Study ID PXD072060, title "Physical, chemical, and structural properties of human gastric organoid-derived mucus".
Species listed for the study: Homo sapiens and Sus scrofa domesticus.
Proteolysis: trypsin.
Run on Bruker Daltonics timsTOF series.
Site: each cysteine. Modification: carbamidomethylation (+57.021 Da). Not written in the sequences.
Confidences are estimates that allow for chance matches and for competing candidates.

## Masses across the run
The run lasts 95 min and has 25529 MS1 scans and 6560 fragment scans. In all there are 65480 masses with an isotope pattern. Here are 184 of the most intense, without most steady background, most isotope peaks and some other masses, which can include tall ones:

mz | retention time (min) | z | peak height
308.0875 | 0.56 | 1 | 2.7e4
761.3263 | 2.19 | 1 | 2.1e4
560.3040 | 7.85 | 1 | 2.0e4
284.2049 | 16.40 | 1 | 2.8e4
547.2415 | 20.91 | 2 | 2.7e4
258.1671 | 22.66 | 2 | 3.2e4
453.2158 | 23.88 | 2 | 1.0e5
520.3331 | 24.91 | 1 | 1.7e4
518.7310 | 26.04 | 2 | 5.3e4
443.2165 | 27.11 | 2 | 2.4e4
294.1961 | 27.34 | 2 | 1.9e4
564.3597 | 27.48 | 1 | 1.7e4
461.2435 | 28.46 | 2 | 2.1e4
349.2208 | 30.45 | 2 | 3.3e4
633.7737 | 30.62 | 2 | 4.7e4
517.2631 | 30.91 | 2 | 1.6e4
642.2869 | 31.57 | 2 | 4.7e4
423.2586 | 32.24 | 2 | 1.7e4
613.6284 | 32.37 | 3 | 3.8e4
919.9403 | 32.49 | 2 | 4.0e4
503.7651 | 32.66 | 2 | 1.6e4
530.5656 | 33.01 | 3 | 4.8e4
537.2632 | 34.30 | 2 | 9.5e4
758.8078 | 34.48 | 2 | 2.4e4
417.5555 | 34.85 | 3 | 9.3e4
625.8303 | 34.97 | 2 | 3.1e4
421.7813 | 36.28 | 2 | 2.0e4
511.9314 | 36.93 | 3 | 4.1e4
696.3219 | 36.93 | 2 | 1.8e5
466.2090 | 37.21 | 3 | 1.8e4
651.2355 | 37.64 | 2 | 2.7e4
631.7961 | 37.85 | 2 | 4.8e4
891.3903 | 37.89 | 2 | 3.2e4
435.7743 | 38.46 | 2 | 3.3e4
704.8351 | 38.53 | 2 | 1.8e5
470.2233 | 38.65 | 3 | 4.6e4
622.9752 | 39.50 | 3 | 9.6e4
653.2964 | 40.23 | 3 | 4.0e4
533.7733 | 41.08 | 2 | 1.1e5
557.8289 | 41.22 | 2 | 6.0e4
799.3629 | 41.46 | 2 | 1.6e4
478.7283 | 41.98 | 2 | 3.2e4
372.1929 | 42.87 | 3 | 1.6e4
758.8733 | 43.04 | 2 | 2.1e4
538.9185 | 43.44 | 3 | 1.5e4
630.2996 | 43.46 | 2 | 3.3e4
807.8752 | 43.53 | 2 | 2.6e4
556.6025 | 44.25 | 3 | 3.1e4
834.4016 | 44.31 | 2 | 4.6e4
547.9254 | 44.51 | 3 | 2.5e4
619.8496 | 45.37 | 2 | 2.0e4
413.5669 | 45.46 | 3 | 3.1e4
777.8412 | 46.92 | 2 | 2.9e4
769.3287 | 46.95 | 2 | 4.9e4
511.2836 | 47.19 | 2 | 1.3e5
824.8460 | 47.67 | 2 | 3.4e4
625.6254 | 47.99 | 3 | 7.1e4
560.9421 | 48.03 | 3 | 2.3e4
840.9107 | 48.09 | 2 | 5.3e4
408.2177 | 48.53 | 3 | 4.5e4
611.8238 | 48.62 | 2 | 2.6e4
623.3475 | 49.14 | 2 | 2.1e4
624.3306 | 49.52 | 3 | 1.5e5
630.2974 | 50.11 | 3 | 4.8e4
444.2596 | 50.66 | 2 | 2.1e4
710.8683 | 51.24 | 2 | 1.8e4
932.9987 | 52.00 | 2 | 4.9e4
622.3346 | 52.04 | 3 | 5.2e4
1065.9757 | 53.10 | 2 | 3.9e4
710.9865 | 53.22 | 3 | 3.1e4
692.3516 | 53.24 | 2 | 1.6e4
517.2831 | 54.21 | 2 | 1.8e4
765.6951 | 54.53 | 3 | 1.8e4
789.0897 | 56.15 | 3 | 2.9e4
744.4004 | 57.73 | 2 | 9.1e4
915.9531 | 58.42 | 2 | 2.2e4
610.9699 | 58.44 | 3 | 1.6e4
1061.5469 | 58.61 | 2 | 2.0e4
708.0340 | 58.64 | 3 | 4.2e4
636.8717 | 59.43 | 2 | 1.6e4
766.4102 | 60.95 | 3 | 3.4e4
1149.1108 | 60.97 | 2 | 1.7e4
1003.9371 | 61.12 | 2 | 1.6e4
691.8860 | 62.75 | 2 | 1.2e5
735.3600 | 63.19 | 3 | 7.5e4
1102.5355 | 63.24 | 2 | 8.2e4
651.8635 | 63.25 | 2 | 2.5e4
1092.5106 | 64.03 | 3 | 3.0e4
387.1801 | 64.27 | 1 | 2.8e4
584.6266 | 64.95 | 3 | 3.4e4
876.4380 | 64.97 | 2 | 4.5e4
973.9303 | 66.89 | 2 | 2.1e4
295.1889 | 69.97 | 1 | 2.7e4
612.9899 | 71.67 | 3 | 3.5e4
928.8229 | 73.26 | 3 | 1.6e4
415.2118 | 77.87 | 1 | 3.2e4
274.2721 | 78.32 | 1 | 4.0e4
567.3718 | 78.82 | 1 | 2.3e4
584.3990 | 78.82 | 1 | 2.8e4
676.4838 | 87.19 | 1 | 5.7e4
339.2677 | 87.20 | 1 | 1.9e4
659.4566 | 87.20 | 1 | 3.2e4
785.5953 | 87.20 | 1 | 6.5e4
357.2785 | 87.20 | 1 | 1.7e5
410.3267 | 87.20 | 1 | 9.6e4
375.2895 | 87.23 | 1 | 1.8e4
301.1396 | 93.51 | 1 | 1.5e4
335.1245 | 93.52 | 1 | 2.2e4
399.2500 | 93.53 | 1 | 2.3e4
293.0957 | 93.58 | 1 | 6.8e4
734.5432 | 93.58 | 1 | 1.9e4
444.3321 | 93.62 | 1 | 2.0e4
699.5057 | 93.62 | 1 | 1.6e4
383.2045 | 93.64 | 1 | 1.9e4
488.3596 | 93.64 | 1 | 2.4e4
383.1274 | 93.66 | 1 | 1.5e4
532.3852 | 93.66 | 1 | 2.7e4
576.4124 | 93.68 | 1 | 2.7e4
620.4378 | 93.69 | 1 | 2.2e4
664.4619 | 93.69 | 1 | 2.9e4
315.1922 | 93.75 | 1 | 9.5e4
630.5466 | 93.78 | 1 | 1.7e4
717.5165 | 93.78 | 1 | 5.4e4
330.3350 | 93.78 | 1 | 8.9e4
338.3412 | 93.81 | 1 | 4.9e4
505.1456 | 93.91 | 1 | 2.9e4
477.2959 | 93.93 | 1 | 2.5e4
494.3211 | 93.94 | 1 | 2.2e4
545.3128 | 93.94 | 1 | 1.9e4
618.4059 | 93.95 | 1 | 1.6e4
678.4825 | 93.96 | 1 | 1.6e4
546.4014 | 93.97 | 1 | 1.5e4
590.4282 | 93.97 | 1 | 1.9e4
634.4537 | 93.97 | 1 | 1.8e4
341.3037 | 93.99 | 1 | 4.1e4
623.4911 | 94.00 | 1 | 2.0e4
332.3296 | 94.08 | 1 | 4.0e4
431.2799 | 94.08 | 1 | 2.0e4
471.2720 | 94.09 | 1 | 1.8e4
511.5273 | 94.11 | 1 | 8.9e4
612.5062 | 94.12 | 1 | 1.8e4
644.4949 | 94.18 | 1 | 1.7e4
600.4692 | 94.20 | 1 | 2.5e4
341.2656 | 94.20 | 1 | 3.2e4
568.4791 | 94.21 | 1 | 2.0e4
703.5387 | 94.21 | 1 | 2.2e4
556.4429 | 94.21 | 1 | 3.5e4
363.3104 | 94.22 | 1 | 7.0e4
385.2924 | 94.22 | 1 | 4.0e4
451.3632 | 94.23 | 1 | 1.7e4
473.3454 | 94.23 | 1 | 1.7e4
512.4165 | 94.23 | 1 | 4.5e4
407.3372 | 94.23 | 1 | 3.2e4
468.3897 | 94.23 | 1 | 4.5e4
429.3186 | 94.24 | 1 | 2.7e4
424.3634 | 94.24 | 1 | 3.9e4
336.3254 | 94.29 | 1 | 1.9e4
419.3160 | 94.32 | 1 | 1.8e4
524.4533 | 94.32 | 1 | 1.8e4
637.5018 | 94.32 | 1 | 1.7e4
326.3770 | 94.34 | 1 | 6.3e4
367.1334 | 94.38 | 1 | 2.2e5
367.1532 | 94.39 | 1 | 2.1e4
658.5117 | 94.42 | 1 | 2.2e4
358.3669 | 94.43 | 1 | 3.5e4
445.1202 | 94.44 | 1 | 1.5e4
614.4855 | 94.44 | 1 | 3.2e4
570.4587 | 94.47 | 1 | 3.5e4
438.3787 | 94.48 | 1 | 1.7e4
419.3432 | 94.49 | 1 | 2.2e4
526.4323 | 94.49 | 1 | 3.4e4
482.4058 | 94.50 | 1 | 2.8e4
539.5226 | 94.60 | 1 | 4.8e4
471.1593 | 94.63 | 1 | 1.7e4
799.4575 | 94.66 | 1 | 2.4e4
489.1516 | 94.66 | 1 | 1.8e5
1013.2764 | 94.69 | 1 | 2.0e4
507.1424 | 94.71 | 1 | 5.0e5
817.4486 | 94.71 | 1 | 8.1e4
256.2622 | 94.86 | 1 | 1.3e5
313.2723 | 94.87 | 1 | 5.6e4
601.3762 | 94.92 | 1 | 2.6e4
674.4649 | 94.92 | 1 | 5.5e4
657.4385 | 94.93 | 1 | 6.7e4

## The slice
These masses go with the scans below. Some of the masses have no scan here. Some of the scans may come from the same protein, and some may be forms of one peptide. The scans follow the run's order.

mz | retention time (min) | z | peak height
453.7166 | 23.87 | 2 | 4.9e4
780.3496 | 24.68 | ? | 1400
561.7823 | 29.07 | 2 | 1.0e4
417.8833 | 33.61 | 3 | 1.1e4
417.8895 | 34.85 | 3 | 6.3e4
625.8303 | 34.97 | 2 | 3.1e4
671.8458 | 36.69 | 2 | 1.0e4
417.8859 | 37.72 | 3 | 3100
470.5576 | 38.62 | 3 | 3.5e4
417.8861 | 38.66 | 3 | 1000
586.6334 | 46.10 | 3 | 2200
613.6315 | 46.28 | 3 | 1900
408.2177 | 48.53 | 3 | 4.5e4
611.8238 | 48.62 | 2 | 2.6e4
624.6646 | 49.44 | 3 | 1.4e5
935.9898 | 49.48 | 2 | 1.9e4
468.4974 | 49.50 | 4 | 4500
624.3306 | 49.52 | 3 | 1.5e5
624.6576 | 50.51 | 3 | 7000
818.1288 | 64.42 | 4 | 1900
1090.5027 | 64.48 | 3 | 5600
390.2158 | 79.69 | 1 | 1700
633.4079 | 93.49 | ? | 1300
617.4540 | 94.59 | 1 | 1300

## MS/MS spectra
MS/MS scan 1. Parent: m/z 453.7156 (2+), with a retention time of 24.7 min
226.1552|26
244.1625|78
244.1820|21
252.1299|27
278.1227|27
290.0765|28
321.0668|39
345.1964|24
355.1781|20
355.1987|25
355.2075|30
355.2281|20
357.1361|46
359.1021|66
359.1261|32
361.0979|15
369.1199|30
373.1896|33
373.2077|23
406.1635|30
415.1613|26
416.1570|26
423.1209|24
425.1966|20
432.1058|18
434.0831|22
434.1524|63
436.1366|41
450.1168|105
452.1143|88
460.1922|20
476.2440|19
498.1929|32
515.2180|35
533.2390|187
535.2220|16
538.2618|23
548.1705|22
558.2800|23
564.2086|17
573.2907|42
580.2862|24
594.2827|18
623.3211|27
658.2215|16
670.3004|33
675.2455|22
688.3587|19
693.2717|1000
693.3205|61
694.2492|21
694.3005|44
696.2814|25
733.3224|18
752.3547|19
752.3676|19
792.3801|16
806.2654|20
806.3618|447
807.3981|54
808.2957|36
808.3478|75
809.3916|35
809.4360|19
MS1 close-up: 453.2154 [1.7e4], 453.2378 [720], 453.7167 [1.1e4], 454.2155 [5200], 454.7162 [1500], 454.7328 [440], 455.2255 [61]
Peaks accounted for: {"y5": 693.2717, "y6": 806.3618, "y4": 533.2390, "y2": 244.1625, "int. LCC": 434.1524, "int. CC": 321.0668, "b4-H2O": 515.2180, "b3": 373.1896, "y2-H2O": 226.1552, "y3-H2O": 355.1987, "a3": 345.1964, "y3": 373.2077, "b3-H2O": 355.1781}
Best hit: VLCCEPK with an M+1 precursor (confidence 0.99)
From: Mucin-5AC (A0A4X1UH20, Sus scrofa)

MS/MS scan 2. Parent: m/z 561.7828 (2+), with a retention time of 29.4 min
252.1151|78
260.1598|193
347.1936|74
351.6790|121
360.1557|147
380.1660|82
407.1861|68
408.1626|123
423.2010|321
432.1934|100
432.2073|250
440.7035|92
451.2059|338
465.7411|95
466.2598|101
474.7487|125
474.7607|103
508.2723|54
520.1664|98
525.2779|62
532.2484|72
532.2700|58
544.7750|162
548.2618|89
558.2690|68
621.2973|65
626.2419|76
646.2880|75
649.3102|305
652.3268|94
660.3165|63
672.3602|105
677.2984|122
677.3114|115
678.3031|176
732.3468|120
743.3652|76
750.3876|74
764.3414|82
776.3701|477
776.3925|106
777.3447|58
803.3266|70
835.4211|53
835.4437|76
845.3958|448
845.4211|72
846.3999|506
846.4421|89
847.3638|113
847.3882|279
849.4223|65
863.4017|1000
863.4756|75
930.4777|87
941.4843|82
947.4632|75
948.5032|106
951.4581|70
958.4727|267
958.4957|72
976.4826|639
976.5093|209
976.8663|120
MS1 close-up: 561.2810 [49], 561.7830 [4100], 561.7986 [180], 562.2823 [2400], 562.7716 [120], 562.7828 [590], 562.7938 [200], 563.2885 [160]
Peaks accounted for: {"b8": 863.4017, "b9": 976.4826, "b7": 776.3701, "b8-H2O": 845.3958, "b4": 451.2059, "b8-H2O++": 423.2010, "a6": 649.3102, "b9-H2O": 958.4727, "b8++": 432.2073, "y2": 260.1598, "b6": 677.2984, "y6": 672.3602, "b5": 548.2618, "int. QNH": 380.1660, "y3": 347.1936, "y5-NH3": 558.2690}
Best hit: AQNHPEVSIQ (confidence 0.99)
From: Mucin-5AC (A0A4X1UH20, Sus scrofa)

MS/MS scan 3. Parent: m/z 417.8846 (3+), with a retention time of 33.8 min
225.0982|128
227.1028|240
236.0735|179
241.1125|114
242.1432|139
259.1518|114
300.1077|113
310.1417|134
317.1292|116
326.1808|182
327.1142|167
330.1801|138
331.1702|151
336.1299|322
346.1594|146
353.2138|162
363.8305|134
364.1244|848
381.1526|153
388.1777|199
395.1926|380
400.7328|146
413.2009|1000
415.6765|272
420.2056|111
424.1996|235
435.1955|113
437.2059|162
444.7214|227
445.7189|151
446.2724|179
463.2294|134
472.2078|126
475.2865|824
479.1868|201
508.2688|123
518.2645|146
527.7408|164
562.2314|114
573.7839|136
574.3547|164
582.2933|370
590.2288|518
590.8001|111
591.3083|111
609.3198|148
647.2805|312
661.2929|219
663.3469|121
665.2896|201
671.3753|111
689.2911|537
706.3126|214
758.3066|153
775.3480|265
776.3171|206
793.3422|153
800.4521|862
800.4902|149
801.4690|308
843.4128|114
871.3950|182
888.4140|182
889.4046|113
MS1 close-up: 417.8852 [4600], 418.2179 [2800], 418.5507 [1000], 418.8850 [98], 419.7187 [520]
Peaks accounted for: {"y7": 800.4521, "y4": 475.2865, "y5": 574.3547, "y7++": 400.7328, "y10++": 590.8001}
Best hit: AQN[Deamidated]HPEVSIQK (confidence 0.15) / AQ[Deamidated]NHPEVSIQK (confidence 0.15)
The fragments leave the site open.
From: Mucin-5AC (A0A4X1UH20, Sus scrofa), if the peptide is right

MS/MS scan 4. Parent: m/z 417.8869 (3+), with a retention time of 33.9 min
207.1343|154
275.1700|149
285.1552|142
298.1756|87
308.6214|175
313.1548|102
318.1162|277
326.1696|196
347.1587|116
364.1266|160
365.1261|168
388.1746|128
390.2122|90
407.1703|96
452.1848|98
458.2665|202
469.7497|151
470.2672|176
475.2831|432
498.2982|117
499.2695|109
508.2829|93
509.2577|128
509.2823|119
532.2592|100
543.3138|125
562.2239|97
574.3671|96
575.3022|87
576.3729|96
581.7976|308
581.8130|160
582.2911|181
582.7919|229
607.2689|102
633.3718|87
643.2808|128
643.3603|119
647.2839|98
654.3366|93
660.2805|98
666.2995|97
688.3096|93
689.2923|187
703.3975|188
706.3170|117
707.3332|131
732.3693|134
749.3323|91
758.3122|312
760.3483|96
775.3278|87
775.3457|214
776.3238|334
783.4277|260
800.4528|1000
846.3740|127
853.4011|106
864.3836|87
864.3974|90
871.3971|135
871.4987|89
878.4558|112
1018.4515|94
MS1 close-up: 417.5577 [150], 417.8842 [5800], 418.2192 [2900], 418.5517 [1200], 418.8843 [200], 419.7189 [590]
Peaks accounted for: {"y7": 800.4528, "y4": 475.2831, "y10-H2O++": 581.7976, "y7-NH3": 783.4277, "y10-NH3++ isotope": 582.7919, "y4-NH3": 458.2665, "int. PEV": 326.1696, "y6": 703.3975, "y10-NH3++": 582.2911, "y2": 275.1700, "b8-H2O": 846.3740, "b4": 452.1848, "b6-H2O": 660.2805, "y5": 574.3671, "b8": 864.3836}
Best hit: AQN[Deamidated]HPEVSIQK (confidence 0.65) / AQ[Deamidated]NHPEVSIQK (confidence 0.25)
From: Mucin-5AC (A0A4X1UH20, Sus scrofa)

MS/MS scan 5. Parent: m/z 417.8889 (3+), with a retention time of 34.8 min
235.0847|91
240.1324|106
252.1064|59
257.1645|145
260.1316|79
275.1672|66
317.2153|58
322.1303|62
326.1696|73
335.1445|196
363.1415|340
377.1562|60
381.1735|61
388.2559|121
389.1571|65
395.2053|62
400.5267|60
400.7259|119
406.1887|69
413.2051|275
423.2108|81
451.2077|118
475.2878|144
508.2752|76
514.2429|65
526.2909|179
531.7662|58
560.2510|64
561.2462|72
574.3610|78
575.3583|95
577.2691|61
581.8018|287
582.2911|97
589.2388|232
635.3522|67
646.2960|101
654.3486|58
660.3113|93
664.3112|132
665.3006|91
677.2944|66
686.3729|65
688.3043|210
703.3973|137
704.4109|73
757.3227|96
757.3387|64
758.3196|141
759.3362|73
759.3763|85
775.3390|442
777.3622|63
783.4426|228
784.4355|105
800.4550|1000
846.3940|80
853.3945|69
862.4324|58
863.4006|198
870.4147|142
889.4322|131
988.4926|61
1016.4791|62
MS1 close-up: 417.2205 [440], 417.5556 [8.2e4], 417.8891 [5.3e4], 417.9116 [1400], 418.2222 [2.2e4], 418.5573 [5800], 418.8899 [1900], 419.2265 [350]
Peaks accounted for: {"y7": 800.4550, "y10-NH3++": 581.8018, "int. PEVS": 413.2051, "b8": 863.4006, "int. PEVSI": 526.2909, "y4": 475.2878, "y6": 703.3973, "y3": 388.2559, "y7++": 400.7259, "b4": 451.2077, "a4": 423.2108, "y5": 574.3610, "int. PEV": 326.1696, "b7-NH3": 759.3362, "b6": 677.2944, "y2": 275.1672, "y6-NH3": 686.3729, "int. PEVSIQ": 654.3486}
Best hit: AQNHPEVSIQK with an M+1 precursor (confidence 0.99)
From: Mucin-5AC (A0A4X1UH20, Sus scrofa)

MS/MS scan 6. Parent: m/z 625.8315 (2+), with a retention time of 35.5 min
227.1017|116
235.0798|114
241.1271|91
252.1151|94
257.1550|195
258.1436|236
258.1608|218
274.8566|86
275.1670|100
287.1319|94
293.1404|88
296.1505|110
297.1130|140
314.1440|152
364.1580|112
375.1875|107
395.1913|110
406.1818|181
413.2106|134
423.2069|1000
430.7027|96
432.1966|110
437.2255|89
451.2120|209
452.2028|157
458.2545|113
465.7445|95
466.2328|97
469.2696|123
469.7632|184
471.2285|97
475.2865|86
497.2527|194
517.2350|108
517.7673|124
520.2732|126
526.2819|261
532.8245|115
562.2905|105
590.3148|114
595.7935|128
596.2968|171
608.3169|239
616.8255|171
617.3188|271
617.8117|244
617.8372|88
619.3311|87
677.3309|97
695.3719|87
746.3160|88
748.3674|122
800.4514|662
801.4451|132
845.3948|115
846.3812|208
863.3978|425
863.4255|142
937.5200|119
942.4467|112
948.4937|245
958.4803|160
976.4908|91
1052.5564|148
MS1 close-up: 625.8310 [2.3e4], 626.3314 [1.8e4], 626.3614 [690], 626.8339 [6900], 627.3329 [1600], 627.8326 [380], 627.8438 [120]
Relative to scan 2, this peptide measures about 128.10 Da heavier. Recurring here: scan 2's b4, b8, b8++ and b9. Moved by the same mass: that scan's y3 to 475.2865 (y4 here), y6 to 800.4514 (y7 here).
Peaks accounted for: {"b8-H2O++": 423.2069, "y7": 800.4514, "b8": 863.3978, "p-NH3++": 617.3188, "y9++": 526.2819, "a9": 948.4937, "y2-NH3": 258.1436, "b4": 451.2120, "b8-NH3": 846.3812, "p-H2O++": 616.8255, "b9-H2O": 958.4803, "b3": 314.1440, "y9-NH3++": 517.7673, "y8": 937.5200, "int. PE": 227.1017, "b8-H2O": 845.3948, "y10++": 590.3148, "y4-NH3": 458.2545, "b8++": 432.1966, "y2": 275.1670, "b9": 976.4908, "y4": 475.2865}
Best hit: AQNHPEVSIQK (confidence 0.90)
From: Mucin-5AC (A0A4X1UH20, Sus scrofa)

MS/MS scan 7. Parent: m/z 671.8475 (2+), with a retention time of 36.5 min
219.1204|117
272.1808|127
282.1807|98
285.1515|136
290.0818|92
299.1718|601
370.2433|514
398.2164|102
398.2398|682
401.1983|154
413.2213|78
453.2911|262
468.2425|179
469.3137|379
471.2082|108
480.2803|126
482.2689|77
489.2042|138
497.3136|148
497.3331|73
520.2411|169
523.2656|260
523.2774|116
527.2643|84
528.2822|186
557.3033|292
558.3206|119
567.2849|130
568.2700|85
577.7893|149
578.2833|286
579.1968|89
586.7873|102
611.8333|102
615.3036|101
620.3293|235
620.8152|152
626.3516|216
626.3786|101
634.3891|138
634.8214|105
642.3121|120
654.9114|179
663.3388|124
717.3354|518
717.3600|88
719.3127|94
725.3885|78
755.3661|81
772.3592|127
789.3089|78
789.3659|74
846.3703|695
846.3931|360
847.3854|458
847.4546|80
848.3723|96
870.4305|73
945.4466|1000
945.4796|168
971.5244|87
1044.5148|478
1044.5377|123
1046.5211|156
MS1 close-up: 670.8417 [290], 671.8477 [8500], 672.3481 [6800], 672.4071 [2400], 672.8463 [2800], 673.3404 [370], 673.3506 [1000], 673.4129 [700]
Peaks accounted for: {"y8": 945.4466, "y7": 846.3703, "b4": 398.2398, "b3": 299.1718, "y6": 717.3354, "a4": 370.2433, "y9": 1044.5148, "a5": 469.3137, "y5": 557.3033, "y10-NH3++": 578.2833, "b6": 626.3516, "y10-H2O++": 577.7893, "b5": 497.3136, "b5-NH3": 480.2803, "y10++": 586.7873, "y11++": 615.3036, "int. EC": 290.0818, "int. RPEV": 482.2689}
Best hit: LGQVVECRPEVG (confidence 0.99)
From: Mucin-5AC (A0A4X1UH20, Sus scrofa)

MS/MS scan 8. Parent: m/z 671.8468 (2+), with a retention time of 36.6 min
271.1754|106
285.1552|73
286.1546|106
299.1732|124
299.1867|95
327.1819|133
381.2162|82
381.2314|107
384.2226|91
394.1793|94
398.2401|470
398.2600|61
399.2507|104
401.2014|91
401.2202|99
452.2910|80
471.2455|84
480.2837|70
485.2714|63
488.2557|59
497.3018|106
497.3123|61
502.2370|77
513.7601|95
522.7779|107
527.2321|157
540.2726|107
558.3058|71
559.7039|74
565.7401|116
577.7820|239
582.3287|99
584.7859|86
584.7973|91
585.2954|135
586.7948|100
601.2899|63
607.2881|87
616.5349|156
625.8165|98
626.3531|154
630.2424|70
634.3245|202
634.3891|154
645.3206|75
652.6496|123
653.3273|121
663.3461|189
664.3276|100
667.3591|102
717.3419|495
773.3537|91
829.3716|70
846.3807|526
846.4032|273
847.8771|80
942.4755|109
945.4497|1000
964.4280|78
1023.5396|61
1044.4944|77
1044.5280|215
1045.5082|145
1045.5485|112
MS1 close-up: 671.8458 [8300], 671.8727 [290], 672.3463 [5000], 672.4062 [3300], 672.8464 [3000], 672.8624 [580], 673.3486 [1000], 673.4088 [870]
The same precursor as scan 7 and at about the same time. Shared peaks include that scan's b4, b5, b6, y6, y7, y8, y9 and y10++.
Peaks accounted for: {"y8": 945.4497, "y7": 846.3807, "y6": 717.3419, "b4": 398.2401, "y10-H2O++": 577.7820, "y9": 1044.5280, "b11++": 634.3245, "b6": 626.3531, "b3": 299.1732, "b8": 942.4755, "y5-NH3": 540.2726, "a3": 271.1754, "y10++": 586.7948, "b11-NH3++": 625.8165, "y9-H2O++": 513.7601, "int. GQVV": 384.2226, "y4": 401.2014, "b10++": 584.7973, "b4-NH3": 381.2162, "int. GQV": 285.1552, "b5-NH3": 480.2837, "b5": 497.3123}
Best hit: LGQVVECRPEVG (confidence 0.99)
From: Mucin-5AC (A0A4X1UH20, Sus scrofa)

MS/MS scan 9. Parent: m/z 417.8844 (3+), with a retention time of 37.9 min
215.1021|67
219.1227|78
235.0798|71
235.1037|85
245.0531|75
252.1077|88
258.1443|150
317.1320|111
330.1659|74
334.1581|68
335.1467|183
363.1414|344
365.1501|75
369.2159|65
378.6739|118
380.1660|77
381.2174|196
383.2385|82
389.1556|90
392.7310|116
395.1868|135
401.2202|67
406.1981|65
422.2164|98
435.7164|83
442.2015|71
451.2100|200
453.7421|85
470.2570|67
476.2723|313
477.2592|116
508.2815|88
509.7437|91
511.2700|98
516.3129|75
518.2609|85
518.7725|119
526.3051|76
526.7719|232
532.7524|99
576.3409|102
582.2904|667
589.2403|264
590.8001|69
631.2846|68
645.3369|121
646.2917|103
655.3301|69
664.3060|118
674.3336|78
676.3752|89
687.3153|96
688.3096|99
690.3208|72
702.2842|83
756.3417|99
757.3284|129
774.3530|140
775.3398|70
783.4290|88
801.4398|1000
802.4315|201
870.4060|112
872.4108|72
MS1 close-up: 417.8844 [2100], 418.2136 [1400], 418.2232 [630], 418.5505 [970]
Compared with scan 6, the neutral mass is about 0.98 Da heavier. Recurring here: that scan's b4. Shifted by that mass, divided by the ion's charge: that scan's y4 to 476.2723, y7 to 801.4398, y9++ to 526.7719, y10++ to 590.8001.
Peaks accounted for: {"y7": 801.4398, "y10-NH3++": 582.2904, "y4": 476.2723, "y9++": 526.7719, "b4": 451.2100, "y2-H2O": 258.1443, "y7-H2O": 783.4290, "y9-NH3++": 518.2609, "int. QNH": 380.1660, "int. SIQ[Deamidated]": 330.1659, "y10++": 590.8001, "int. PEVSIQ[Deamidated]": 655.3301, "y7++": 401.2202}
Best hit: AQNHPEVSIQ[Deamidated]K (confidence 0.55)
From: Mucin-5AC (A0A4X1UH20, Sus scrofa), if the peptide is right

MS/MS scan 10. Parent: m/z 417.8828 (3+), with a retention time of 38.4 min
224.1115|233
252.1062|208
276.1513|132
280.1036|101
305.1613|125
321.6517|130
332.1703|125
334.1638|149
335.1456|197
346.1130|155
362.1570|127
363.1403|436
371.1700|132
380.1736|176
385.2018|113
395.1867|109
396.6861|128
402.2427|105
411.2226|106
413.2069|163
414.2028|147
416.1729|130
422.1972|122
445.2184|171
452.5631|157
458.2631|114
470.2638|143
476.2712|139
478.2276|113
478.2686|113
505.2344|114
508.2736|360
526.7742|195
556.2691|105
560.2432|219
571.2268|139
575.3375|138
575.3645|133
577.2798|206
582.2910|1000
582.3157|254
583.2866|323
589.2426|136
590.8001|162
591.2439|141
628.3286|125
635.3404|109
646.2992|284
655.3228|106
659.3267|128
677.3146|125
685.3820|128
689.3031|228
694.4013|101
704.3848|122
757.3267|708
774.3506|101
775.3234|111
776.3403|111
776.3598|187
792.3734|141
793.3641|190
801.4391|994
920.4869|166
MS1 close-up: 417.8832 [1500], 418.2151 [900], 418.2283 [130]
Against scan 6, this peptide measures about 0.98 Da heavier. Moved by the same mass, divided by the ion's charge: that scan's y2 to 276.1513, y4 to 476.2712, y7 to 801.4391, y9++ to 526.7742, y10++ to 590.8001.
Peaks accounted for: {"y10-NH3++": 582.2910, "y7": 801.4391, "y9++": 526.7742, "b7": 776.3598, "b7-NH3++": 380.1736, "y8-H2O": 920.4869, "y10++": 590.8001, "y4": 476.2712, "y5": 575.3375, "y2": 276.1513, "y6": 704.3848, "y4-H2O": 458.2631}
Best hit: AQNHPEVSIQ[Deamidated]K (confidence 0.99)
From: Mucin-5AC (A0A4X1UH20, Sus scrofa)

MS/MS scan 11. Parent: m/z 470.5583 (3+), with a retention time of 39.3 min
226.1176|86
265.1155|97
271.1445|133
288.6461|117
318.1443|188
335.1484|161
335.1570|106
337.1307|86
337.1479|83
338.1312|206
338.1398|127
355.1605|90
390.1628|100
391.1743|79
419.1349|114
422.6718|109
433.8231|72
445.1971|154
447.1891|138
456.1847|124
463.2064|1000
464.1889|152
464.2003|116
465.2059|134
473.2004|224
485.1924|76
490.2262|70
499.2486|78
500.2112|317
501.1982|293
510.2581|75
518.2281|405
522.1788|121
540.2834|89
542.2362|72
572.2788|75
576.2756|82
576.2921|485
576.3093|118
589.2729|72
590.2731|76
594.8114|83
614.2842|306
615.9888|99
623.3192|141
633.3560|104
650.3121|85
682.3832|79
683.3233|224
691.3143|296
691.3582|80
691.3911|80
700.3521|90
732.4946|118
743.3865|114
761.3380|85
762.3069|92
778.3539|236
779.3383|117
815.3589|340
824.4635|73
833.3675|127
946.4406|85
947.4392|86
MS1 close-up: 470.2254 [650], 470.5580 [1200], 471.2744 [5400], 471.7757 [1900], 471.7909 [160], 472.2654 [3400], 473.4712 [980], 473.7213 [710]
Peaks accounted for: {"y3": 463.2064, "y4": 576.2921, "b4": 518.2281, "b7-H2O": 815.3589, "b4-H2O": 500.2112, "b5-NH3": 614.2842, "y5": 691.3143, "b4-NH3": 501.1982, "y6": 778.3539, "b3-NH3": 338.1312, "y2": 335.1484, "y3-H2O": 445.1971, "b7": 833.3675, "y4++": 288.6461, "int. PEY": 390.1628, "b3": 355.1605, "b2": 226.1176, "b8 isotope": 947.4392, "y6-NH3": 761.3380, "b8": 946.4406, "b3-H2O": 337.1479, "a4": 490.2262}
Best hit: QPEYISDLQCR with an M+1 precursor (confidence 0.99)
From: Mucin-5AC (A0A4X1UH20, Sus scrofa)

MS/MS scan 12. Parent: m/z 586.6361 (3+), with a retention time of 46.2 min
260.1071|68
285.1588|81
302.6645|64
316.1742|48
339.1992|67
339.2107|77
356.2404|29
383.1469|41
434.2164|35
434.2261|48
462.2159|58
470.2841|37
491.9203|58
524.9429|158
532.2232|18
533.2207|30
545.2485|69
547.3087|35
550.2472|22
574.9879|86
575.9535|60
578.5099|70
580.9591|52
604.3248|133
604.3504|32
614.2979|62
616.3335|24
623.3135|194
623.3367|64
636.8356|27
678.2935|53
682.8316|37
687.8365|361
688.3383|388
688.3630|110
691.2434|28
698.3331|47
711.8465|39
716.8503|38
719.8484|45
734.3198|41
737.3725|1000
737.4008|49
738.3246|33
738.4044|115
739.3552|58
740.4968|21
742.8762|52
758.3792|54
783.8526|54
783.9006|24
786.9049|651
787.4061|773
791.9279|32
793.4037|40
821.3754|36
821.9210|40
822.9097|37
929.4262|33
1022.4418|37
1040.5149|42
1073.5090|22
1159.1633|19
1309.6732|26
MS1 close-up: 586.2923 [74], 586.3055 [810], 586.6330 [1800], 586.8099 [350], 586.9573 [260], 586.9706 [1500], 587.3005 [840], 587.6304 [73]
Peaks accounted for: {"y12++": 737.3725, "y13++ isotope": 787.4061, "y13++": 786.9049, "y11++ isotope": 688.3383, "y11++": 687.8365, "y10++": 623.3135, "y13+++": 524.9429, "y5": 604.3248, "b3": 285.1588, "int. VECR": 545.2485, "int. VC": 260.1071, "y5++": 302.6645, "p-NH3+++": 580.9591, "y3": 434.2164, "y4": 547.3087}
Best hit: GQVVECRPEVGLVCR (confidence 0.99)
From: Mucin-5AC (A0A4X1UH20, Sus scrofa)

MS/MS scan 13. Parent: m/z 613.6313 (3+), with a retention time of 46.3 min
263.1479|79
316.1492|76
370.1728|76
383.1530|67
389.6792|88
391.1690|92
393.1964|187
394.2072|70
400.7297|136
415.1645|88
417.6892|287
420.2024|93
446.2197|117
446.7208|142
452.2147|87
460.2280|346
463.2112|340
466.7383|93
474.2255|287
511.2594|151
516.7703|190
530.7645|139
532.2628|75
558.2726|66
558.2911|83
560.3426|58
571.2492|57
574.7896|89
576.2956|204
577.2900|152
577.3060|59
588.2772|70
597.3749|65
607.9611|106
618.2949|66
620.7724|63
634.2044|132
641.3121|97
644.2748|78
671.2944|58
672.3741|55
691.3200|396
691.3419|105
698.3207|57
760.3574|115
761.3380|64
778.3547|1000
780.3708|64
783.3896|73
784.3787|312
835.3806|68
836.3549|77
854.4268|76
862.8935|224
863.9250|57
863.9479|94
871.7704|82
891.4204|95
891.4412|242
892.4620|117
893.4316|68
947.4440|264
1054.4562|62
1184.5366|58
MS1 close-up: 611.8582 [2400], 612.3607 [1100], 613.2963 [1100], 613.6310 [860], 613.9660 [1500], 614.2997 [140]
Peaks accounted for: {"y6": 778.3547, "y5": 691.3200, "y3": 463.2112, "b6": 784.3787, "b7++": 474.2255, "b7": 947.4440, "y7": 891.4412, "y13++": 862.8935, "y4": 576.2956, "int. RQPE": 511.2594, "y7++ isotope": 446.7208, "b8++": 530.7645, "y7++": 446.2197, "y6++": 389.6792, "int. ISD": 316.1492, "b4": 558.2726, "y6-NH3": 761.3380}
Best hit: ICRQPEYISDLQCR with an M+1 precursor (confidence 0.99)
From: Mucin-5AC (A0A4X1UH20, Sus scrofa)

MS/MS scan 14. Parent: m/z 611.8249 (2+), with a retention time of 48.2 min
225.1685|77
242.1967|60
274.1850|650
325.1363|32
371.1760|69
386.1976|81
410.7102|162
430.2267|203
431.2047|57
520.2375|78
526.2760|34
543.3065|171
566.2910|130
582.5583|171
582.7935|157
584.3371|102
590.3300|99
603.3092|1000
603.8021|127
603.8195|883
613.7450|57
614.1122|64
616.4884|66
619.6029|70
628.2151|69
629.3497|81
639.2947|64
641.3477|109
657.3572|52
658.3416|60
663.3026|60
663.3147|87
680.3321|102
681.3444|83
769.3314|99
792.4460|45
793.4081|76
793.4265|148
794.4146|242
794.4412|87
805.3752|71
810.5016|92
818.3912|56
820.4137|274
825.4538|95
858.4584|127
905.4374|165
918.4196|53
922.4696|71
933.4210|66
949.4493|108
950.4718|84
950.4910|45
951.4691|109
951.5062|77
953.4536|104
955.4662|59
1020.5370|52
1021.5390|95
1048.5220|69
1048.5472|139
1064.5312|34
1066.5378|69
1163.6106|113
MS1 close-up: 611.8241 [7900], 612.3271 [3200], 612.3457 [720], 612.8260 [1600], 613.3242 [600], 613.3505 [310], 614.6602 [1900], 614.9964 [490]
Peaks accounted for: {"p-NH3++": 603.3092, "y2": 274.1850, "b6": 820.4137, "b3": 430.2267, "b4": 543.3065, "b6++": 410.7102, "y6": 793.4265, "y4": 566.2910, "b7": 949.4493, "y7": 953.4536, "y5": 680.3321, "y5-NH3": 663.3147, "y3-NH3": 386.1976, "int. LNYE": 520.2375, "b8": 1048.5220, "y8": 1066.5378, "a2": 242.1967, "b5": 657.3572, "b4-NH3": 526.2760}
Best hit: RICLNYEVR (confidence 0.99)
From: Mucin-5AC (A0A4X1UH20, Sus scrofa)

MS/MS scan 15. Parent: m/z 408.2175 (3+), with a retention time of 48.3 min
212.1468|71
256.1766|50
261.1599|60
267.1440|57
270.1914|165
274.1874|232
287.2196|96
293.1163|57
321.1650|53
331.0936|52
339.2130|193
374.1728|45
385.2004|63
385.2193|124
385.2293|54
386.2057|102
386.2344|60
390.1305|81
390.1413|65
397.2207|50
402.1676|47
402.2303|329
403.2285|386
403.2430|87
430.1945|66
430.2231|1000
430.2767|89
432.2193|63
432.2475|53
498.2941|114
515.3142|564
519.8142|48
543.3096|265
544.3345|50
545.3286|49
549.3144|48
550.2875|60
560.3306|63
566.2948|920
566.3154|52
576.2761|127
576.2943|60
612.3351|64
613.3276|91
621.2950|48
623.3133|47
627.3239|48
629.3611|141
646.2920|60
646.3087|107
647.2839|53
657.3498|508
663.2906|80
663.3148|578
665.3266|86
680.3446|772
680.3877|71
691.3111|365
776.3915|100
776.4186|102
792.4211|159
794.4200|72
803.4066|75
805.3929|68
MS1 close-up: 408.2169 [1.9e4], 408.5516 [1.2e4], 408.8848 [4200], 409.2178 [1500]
The same neutral mass as scan 14, at another charge and at about the same time. Shared peaks include that scan's b3, b4, b5, y2, y4 and y5.
Peaks accounted for: {"b3": 430.2231, "y4": 566.2948, "y5": 680.3446, "y5-NH3": 663.3148, "a4": 515.3142, "b5": 657.3498, "y3": 403.2285, "a3": 402.2303, "b4": 543.3096, "y2": 274.1874, "b2": 270.1914, "y3-H2O": 385.2193, "y3-NH3": 386.2057, "y6-NH3": 776.3915, "y6++": 397.2207, "y2-H2O": 256.1766}
Best hit: RICLNYEVR (confidence 0.99)
From: Mucin-5AC (A0A4X1UH20, Sus scrofa)

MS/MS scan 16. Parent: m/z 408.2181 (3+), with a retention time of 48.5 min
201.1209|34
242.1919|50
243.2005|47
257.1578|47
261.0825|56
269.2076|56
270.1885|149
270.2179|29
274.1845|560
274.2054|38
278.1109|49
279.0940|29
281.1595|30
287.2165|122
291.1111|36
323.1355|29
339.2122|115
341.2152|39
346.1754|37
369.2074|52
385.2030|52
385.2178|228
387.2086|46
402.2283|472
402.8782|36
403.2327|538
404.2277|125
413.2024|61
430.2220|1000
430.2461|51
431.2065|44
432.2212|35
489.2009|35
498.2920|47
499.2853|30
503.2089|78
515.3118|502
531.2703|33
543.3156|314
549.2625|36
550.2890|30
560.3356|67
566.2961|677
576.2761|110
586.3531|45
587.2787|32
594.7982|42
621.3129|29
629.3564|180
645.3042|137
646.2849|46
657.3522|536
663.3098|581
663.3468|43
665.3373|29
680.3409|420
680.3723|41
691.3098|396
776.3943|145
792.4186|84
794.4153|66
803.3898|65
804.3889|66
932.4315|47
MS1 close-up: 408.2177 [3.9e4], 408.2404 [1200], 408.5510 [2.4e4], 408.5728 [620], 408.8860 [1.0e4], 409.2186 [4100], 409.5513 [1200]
The same precursor as scan 15 and at about the same time. Recurring here: that scan's b2, b3, b4, b5, y2, y3, y4 and y5.
Peaks accounted for: {"b3": 430.2220, "y4": 566.2961, "y5-NH3": 663.3098, "y2": 274.1845, "y3": 403.2327, "b5": 657.3522, "a4": 515.3118, "a3": 402.2283, "y5": 680.3409, "b4": 543.3156, "y3-H2O": 385.2178, "a5": 629.3564, "b2": 270.1885, "y6-NH3": 776.3943, "b6-NH3 isotope": 804.3889, "b6-NH3": 803.3898, "b3-NH3": 413.2024, "y2-NH3": 257.1578, "b7-NH3": 932.4315, "int. ICL": 387.2086, "y4-NH3": 549.2625}
Best hit: RICLNYEVR (confidence 0.99)
From: Mucin-5AC (A0A4X1UH20, Sus scrofa)

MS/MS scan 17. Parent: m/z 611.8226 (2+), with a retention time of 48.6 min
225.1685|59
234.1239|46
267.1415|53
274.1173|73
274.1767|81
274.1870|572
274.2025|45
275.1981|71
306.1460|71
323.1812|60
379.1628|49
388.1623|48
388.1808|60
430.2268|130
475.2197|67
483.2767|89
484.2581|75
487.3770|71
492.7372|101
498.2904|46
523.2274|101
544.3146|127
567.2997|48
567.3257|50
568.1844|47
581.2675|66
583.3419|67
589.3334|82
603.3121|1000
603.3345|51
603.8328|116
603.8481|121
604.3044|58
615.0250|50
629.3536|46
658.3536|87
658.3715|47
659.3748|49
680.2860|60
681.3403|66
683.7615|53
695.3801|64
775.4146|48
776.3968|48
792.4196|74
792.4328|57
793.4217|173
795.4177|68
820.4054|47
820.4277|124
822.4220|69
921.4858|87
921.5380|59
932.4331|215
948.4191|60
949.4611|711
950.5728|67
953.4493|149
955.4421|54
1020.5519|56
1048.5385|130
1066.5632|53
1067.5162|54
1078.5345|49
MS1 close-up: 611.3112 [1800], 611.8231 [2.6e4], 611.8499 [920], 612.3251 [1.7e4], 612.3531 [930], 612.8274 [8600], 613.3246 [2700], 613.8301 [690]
The same precursor as scan 14 and at about the same time. Recurring here: that scan's b3, b6, b7, b8, y2, y6 and y7.
Peaks accounted for: {"p-NH3++": 603.3121, "b7": 949.4611, "y2": 274.1870, "b7-NH3": 932.4331, "y6": 793.4217, "y7": 953.4493, "b8": 1048.5385, "b3": 430.2268, "a6": 792.4196, "y6-NH3": 776.3968, "int. CLN": 388.1623, "y6-H2O": 775.4146, "b6": 820.4054}
Best hit: RICLNYEVR (confidence 0.95)
From: Mucin-5AC (A0A4X1UH20, Sus scrofa)

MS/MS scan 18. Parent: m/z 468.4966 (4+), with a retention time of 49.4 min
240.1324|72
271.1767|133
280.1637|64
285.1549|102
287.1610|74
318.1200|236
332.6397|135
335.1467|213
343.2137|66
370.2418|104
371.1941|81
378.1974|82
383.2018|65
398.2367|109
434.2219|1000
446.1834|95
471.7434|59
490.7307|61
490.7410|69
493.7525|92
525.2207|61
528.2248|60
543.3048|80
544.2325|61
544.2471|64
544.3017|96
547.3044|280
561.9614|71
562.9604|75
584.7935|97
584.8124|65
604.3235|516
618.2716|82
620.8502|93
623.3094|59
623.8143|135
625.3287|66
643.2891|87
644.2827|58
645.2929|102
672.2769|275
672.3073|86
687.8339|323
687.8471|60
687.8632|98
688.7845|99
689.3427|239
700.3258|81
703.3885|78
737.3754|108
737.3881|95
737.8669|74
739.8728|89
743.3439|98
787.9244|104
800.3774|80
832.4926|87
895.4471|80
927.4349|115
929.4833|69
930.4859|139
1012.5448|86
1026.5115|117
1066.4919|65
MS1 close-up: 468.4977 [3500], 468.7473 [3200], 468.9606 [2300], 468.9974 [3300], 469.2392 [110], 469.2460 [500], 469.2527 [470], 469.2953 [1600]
Compared with scan 12, the neutral mass is about 113.07 Da heavier. Shared peaks include that scan's y3, y4, y5, y10++, y11++ and y12++. Shifted by that mass: that scan's b3 to 398.2367 (b4 here).
Peaks accounted for: {"y3": 434.2219, "y5": 604.3235, "y11++": 687.8339, "y4": 547.3044, "y2-NH3": 318.1200, "y2": 335.1467, "a3": 271.1767, "b4": 398.2367, "y12++": 737.3754, "a4": 370.2418, "int. GQV": 285.1549, "b10++": 584.7935, "int. ECR": 446.1834, "y9++": 543.3048, "y6": 703.3885, "y8": 929.4833, "b11-H2O++": 625.3287, "int. RPE": 383.2018, "b8++": 471.7434, "y10++": 623.3094}
Best hit: LGQVVECRPEVGLVCR (confidence 0.99)
From: Mucin-5AC (A0A4X1UH20, Sus scrofa)

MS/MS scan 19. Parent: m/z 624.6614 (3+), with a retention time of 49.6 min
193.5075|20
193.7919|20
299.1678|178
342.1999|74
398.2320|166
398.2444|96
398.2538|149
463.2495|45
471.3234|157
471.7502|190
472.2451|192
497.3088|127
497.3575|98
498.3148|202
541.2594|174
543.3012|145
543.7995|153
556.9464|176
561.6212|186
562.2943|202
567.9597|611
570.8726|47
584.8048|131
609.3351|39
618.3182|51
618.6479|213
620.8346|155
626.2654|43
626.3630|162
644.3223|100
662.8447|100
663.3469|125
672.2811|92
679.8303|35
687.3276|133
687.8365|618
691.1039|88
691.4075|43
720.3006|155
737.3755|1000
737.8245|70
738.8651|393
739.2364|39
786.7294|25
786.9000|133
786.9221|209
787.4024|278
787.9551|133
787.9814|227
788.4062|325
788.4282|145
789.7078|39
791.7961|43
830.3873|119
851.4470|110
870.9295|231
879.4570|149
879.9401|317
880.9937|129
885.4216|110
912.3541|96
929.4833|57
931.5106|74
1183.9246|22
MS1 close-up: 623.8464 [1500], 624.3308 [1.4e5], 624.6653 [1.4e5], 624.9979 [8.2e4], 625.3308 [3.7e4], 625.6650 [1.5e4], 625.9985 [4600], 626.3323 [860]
Peaks accounted for: {"y12++": 737.3755, "y11++": 687.8365, "y13++ isotope": 787.4024, "y15-NH3++": 870.9295, "p-NH3+++": 618.6479, "b8++": 471.7502, "b3": 299.1678, "b6": 626.3630, "y9++ isotope": 543.7995, "y15++": 879.4570, "y9++": 543.3012, "y13++": 786.9000, "b10++": 584.8048, "b5": 497.3088, "b12++ isotope": 663.3469, "b12++": 662.8447, "b4": 398.2444, "y8": 929.4833, "p-H2O+++": 618.3182, "b6-NH3": 609.3351}
Best hit: LGQVVECRPEVGLVCR with an M+1 precursor (confidence 0.99)
From: Mucin-5AC (A0A4X1UH20, Sus scrofa)

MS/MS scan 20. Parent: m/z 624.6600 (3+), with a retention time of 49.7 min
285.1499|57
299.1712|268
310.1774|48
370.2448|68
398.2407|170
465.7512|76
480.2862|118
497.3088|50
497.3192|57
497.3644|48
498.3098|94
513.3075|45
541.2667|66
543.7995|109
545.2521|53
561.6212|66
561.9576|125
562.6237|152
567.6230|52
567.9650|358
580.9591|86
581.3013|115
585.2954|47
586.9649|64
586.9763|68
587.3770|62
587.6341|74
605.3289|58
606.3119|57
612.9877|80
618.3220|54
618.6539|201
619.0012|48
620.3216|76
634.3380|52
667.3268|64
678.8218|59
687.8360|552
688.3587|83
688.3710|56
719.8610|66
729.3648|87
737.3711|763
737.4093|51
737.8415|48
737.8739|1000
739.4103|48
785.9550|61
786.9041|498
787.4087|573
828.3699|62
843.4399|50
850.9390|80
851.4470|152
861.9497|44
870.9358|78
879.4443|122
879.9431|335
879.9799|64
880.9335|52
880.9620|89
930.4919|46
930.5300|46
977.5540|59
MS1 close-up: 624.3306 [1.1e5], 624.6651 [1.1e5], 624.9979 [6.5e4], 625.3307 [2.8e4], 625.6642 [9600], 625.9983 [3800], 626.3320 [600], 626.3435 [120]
Peaks accounted for: {"y12++ isotope": 737.8739, "y12++": 737.3711, "y13++ isotope": 787.4087, "y11++": 687.8360, "y13++": 786.9041, "y15++ isotope": 879.9431, "b3": 299.1712, "p-NH3+++": 618.6539, "b4": 398.2407, "y14++ isotope": 851.4470, "y15++": 879.4443, "b5-NH3": 480.2862, "y14++": 850.9390, "y15-NH3++": 870.9358, "a4": 370.2448, "p-H2O+++": 618.3220, "int. VECR": 545.2521, "y14+++": 567.6230, "b5": 497.3088}
Best hit: LGQVVECRPEVGLVCR with an M+1 precursor (confidence 0.90)
From: Mucin-5AC (A0A4X1UH20, Sus scrofa)

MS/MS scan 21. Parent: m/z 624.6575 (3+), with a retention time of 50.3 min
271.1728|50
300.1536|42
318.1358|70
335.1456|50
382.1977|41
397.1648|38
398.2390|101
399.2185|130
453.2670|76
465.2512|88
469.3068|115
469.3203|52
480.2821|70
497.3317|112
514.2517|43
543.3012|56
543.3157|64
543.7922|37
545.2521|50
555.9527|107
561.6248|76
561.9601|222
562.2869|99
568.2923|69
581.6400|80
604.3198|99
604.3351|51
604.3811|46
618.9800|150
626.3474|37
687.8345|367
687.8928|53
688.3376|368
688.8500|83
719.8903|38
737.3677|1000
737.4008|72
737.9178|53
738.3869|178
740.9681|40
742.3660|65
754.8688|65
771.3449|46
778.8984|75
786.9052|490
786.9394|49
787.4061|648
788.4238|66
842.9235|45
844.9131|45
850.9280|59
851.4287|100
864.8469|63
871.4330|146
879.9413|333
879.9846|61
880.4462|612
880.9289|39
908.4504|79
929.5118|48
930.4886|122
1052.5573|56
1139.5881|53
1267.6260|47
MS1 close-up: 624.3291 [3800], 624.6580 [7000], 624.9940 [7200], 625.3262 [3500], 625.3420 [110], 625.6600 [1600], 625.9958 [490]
Compared with scan 18, this peptide measures about 0.99 Da heavier. Shared peaks include scan 18's y2, y5, y9++, y11++ and y12++.
Peaks accounted for: {"y12++": 737.3677, "y13++ isotope": 787.4061, "y15++ isotope": 880.4462, "y13++": 786.9052, "y11++ isotope": 688.3376, "y11++": 687.8345, "y15++": 879.9413, "p-NH3+++": 618.9800, "y15-NH3++": 871.4330, "b4": 399.2185, "y14++": 851.4287, "y5": 604.3198, "y8++": 465.2512, "b5-H2O": 480.2821, "y9++": 543.3012, "y2": 335.1456, "int. VECR": 545.2521, "y14-NH3++": 842.9235, "b3": 300.1536, "b4-NH3": 382.1977}
Best hit: LGQ[Deamidated]VVECRPEVGLVCR (confidence 0.95)
From: Mucin-5AC (A0A4X1UH20, Sus scrofa)

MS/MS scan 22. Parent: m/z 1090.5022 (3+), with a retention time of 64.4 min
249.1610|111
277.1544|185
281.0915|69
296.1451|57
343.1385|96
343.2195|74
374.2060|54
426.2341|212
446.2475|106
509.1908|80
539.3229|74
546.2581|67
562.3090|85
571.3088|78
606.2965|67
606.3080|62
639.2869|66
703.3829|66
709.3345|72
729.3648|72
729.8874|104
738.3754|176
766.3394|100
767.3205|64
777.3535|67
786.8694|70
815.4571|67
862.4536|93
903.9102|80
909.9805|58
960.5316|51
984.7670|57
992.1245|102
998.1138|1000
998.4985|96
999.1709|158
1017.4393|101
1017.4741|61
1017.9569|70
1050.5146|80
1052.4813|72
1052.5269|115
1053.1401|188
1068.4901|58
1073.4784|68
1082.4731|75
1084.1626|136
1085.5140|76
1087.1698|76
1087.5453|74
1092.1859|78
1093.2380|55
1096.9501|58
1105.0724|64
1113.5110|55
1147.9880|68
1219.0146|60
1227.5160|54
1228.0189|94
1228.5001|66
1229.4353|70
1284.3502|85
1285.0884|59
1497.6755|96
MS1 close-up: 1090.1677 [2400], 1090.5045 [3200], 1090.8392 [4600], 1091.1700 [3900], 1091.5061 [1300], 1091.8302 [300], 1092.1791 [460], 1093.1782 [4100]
Peaks accounted for: {"y26+++": 998.1138, "b2": 277.1544, "p-H2O+++": 1084.1626, "a2": 249.1610, "y6": 766.3394, "y20++ isotope": 1228.0189, "b19++": 1085.5140, "y9-NH3": 1082.4731, "b8": 815.4571, "y5": 606.3080, "y20-NH3++": 1219.0146, "b3": 374.2060, "y20++": 1227.5160, "b9-H2O": 960.5316}
Best hit: LYPAGSIIYEETDLSGHCYYAVCSLACR with an M+1 precursor (confidence 0.60)
From: Mucin-5AC (A0A4X1UH20, Sus scrofa), if the peptide is right

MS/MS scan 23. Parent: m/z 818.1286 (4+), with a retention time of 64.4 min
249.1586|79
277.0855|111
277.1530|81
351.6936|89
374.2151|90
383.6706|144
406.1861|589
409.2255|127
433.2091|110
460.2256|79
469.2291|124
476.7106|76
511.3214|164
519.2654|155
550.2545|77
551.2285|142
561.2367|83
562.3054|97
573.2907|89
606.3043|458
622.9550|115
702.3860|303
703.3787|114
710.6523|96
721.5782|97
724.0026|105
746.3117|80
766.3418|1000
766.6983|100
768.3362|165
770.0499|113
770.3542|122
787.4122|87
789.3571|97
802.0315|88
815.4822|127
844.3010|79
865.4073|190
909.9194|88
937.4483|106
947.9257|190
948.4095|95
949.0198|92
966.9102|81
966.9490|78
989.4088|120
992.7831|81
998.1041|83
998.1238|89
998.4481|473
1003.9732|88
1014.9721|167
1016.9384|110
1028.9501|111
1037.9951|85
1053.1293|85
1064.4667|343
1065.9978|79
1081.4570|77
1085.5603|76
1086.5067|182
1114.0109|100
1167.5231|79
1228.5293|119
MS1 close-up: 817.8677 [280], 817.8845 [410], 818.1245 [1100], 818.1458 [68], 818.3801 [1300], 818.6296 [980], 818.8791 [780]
Peaks accounted for: {"y6": 766.3418, "y3": 406.1861, "y5": 606.3043, "b7": 702.3860, "y7": 865.4073, "y4": 519.2654, "y6++": 383.6706, "b8": 815.4822, "y7++": 433.2091, "y17++": 1016.9384, "b18++": 1003.9732, "y26+++": 998.1041, "b2": 277.1530, "a2": 249.1586, "int. VCSL": 460.2256, "y9++": 550.2545, "y18++": 1081.4570}
Best hit: LYPAGSIIYEETDLSGHCYYAVCSLACR with an M+1 precursor (confidence 0.90)
From: Mucin-5AC (A0A4X1UH20, Sus scrofa)

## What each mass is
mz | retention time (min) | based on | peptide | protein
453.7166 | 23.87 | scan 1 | VLCCEPK with an M+1 precursor | Mucin-5AC (A0A4X1UH20)
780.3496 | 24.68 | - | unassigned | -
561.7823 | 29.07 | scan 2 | AQNHPEVSIQ | Mucin-5AC (A0A4X1UH20)
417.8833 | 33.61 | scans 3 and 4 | AQN[Deamidated]HPEVSIQK (uncertain) | Mucin-5AC (A0A4X1UH20)
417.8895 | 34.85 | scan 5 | AQNHPEVSIQK with an M+1 precursor | Mucin-5AC (A0A4X1UH20)
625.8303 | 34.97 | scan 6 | AQNHPEVSIQK | Mucin-5AC (A0A4X1UH20)
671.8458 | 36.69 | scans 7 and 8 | LGQVVECRPEVG | Mucin-5AC (A0A4X1UH20)
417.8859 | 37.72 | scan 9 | AQNHPEVSIQ[Deamidated]K (uncertain) | Mucin-5AC (A0A4X1UH20), if the peptide is right
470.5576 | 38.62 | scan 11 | QPEYISDLQCR with an M+1 precursor | Mucin-5AC (A0A4X1UH20)
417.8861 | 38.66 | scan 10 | AQNHPEVSIQ[Deamidated]K | Mucin-5AC (A0A4X1UH20)
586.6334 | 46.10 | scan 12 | GQVVECRPEVGLVCR | Mucin-5AC (A0A4X1UH20)
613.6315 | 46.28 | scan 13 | ICRQPEYISDLQCR with an M+1 precursor | Mucin-5AC (A0A4X1UH20)
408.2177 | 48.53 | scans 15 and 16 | RICLNYEVR | Mucin-5AC (A0A4X1UH20)
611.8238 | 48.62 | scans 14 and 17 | RICLNYEVR | Mucin-5AC (A0A4X1UH20)
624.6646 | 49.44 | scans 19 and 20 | LGQVVECRPEVGLVCR with an M+1 precursor | Mucin-5AC (A0A4X1UH20)
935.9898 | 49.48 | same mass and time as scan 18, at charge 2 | LGQVVECRPEVGLVCR | Mucin-5AC (A0A4X1UH20)
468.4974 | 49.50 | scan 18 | LGQVVECRPEVGLVCR | Mucin-5AC (A0A4X1UH20)
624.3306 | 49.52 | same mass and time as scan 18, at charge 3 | LGQVVECRPEVGLVCR | Mucin-5AC (A0A4X1UH20)
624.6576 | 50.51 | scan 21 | LGQ[Deamidated]VVECRPEVGLVCR | Mucin-5AC (A0A4X1UH20)
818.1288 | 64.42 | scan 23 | LYPAGSIIYEETDLSGHCYYAVCSLACR with an M+1 precursor | Mucin-5AC (A0A4X1UH20)
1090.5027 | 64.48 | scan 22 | LYPAGSIIYEETDLSGHCYYAVCSLACR with an M+1 precursor (uncertain) | Mucin-5AC (A0A4X1UH20), if the peptide is right
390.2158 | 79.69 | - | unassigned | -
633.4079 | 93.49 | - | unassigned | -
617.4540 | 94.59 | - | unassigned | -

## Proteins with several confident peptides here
- Scans 1, 2, 4, 5, 6, 7, 8, 10, 11, 12, 13, 14, 15, 16, 17, 18, 19, 20, 21 and 23: 10 peptides of Mucin-5AC (A0A4X1UH20, Sus scrofa). These scans cover residues 1739-1779, 1788-1803 and 2582-2609 of its 3404 residues. Scans 3, 9 and 22 may belong here too.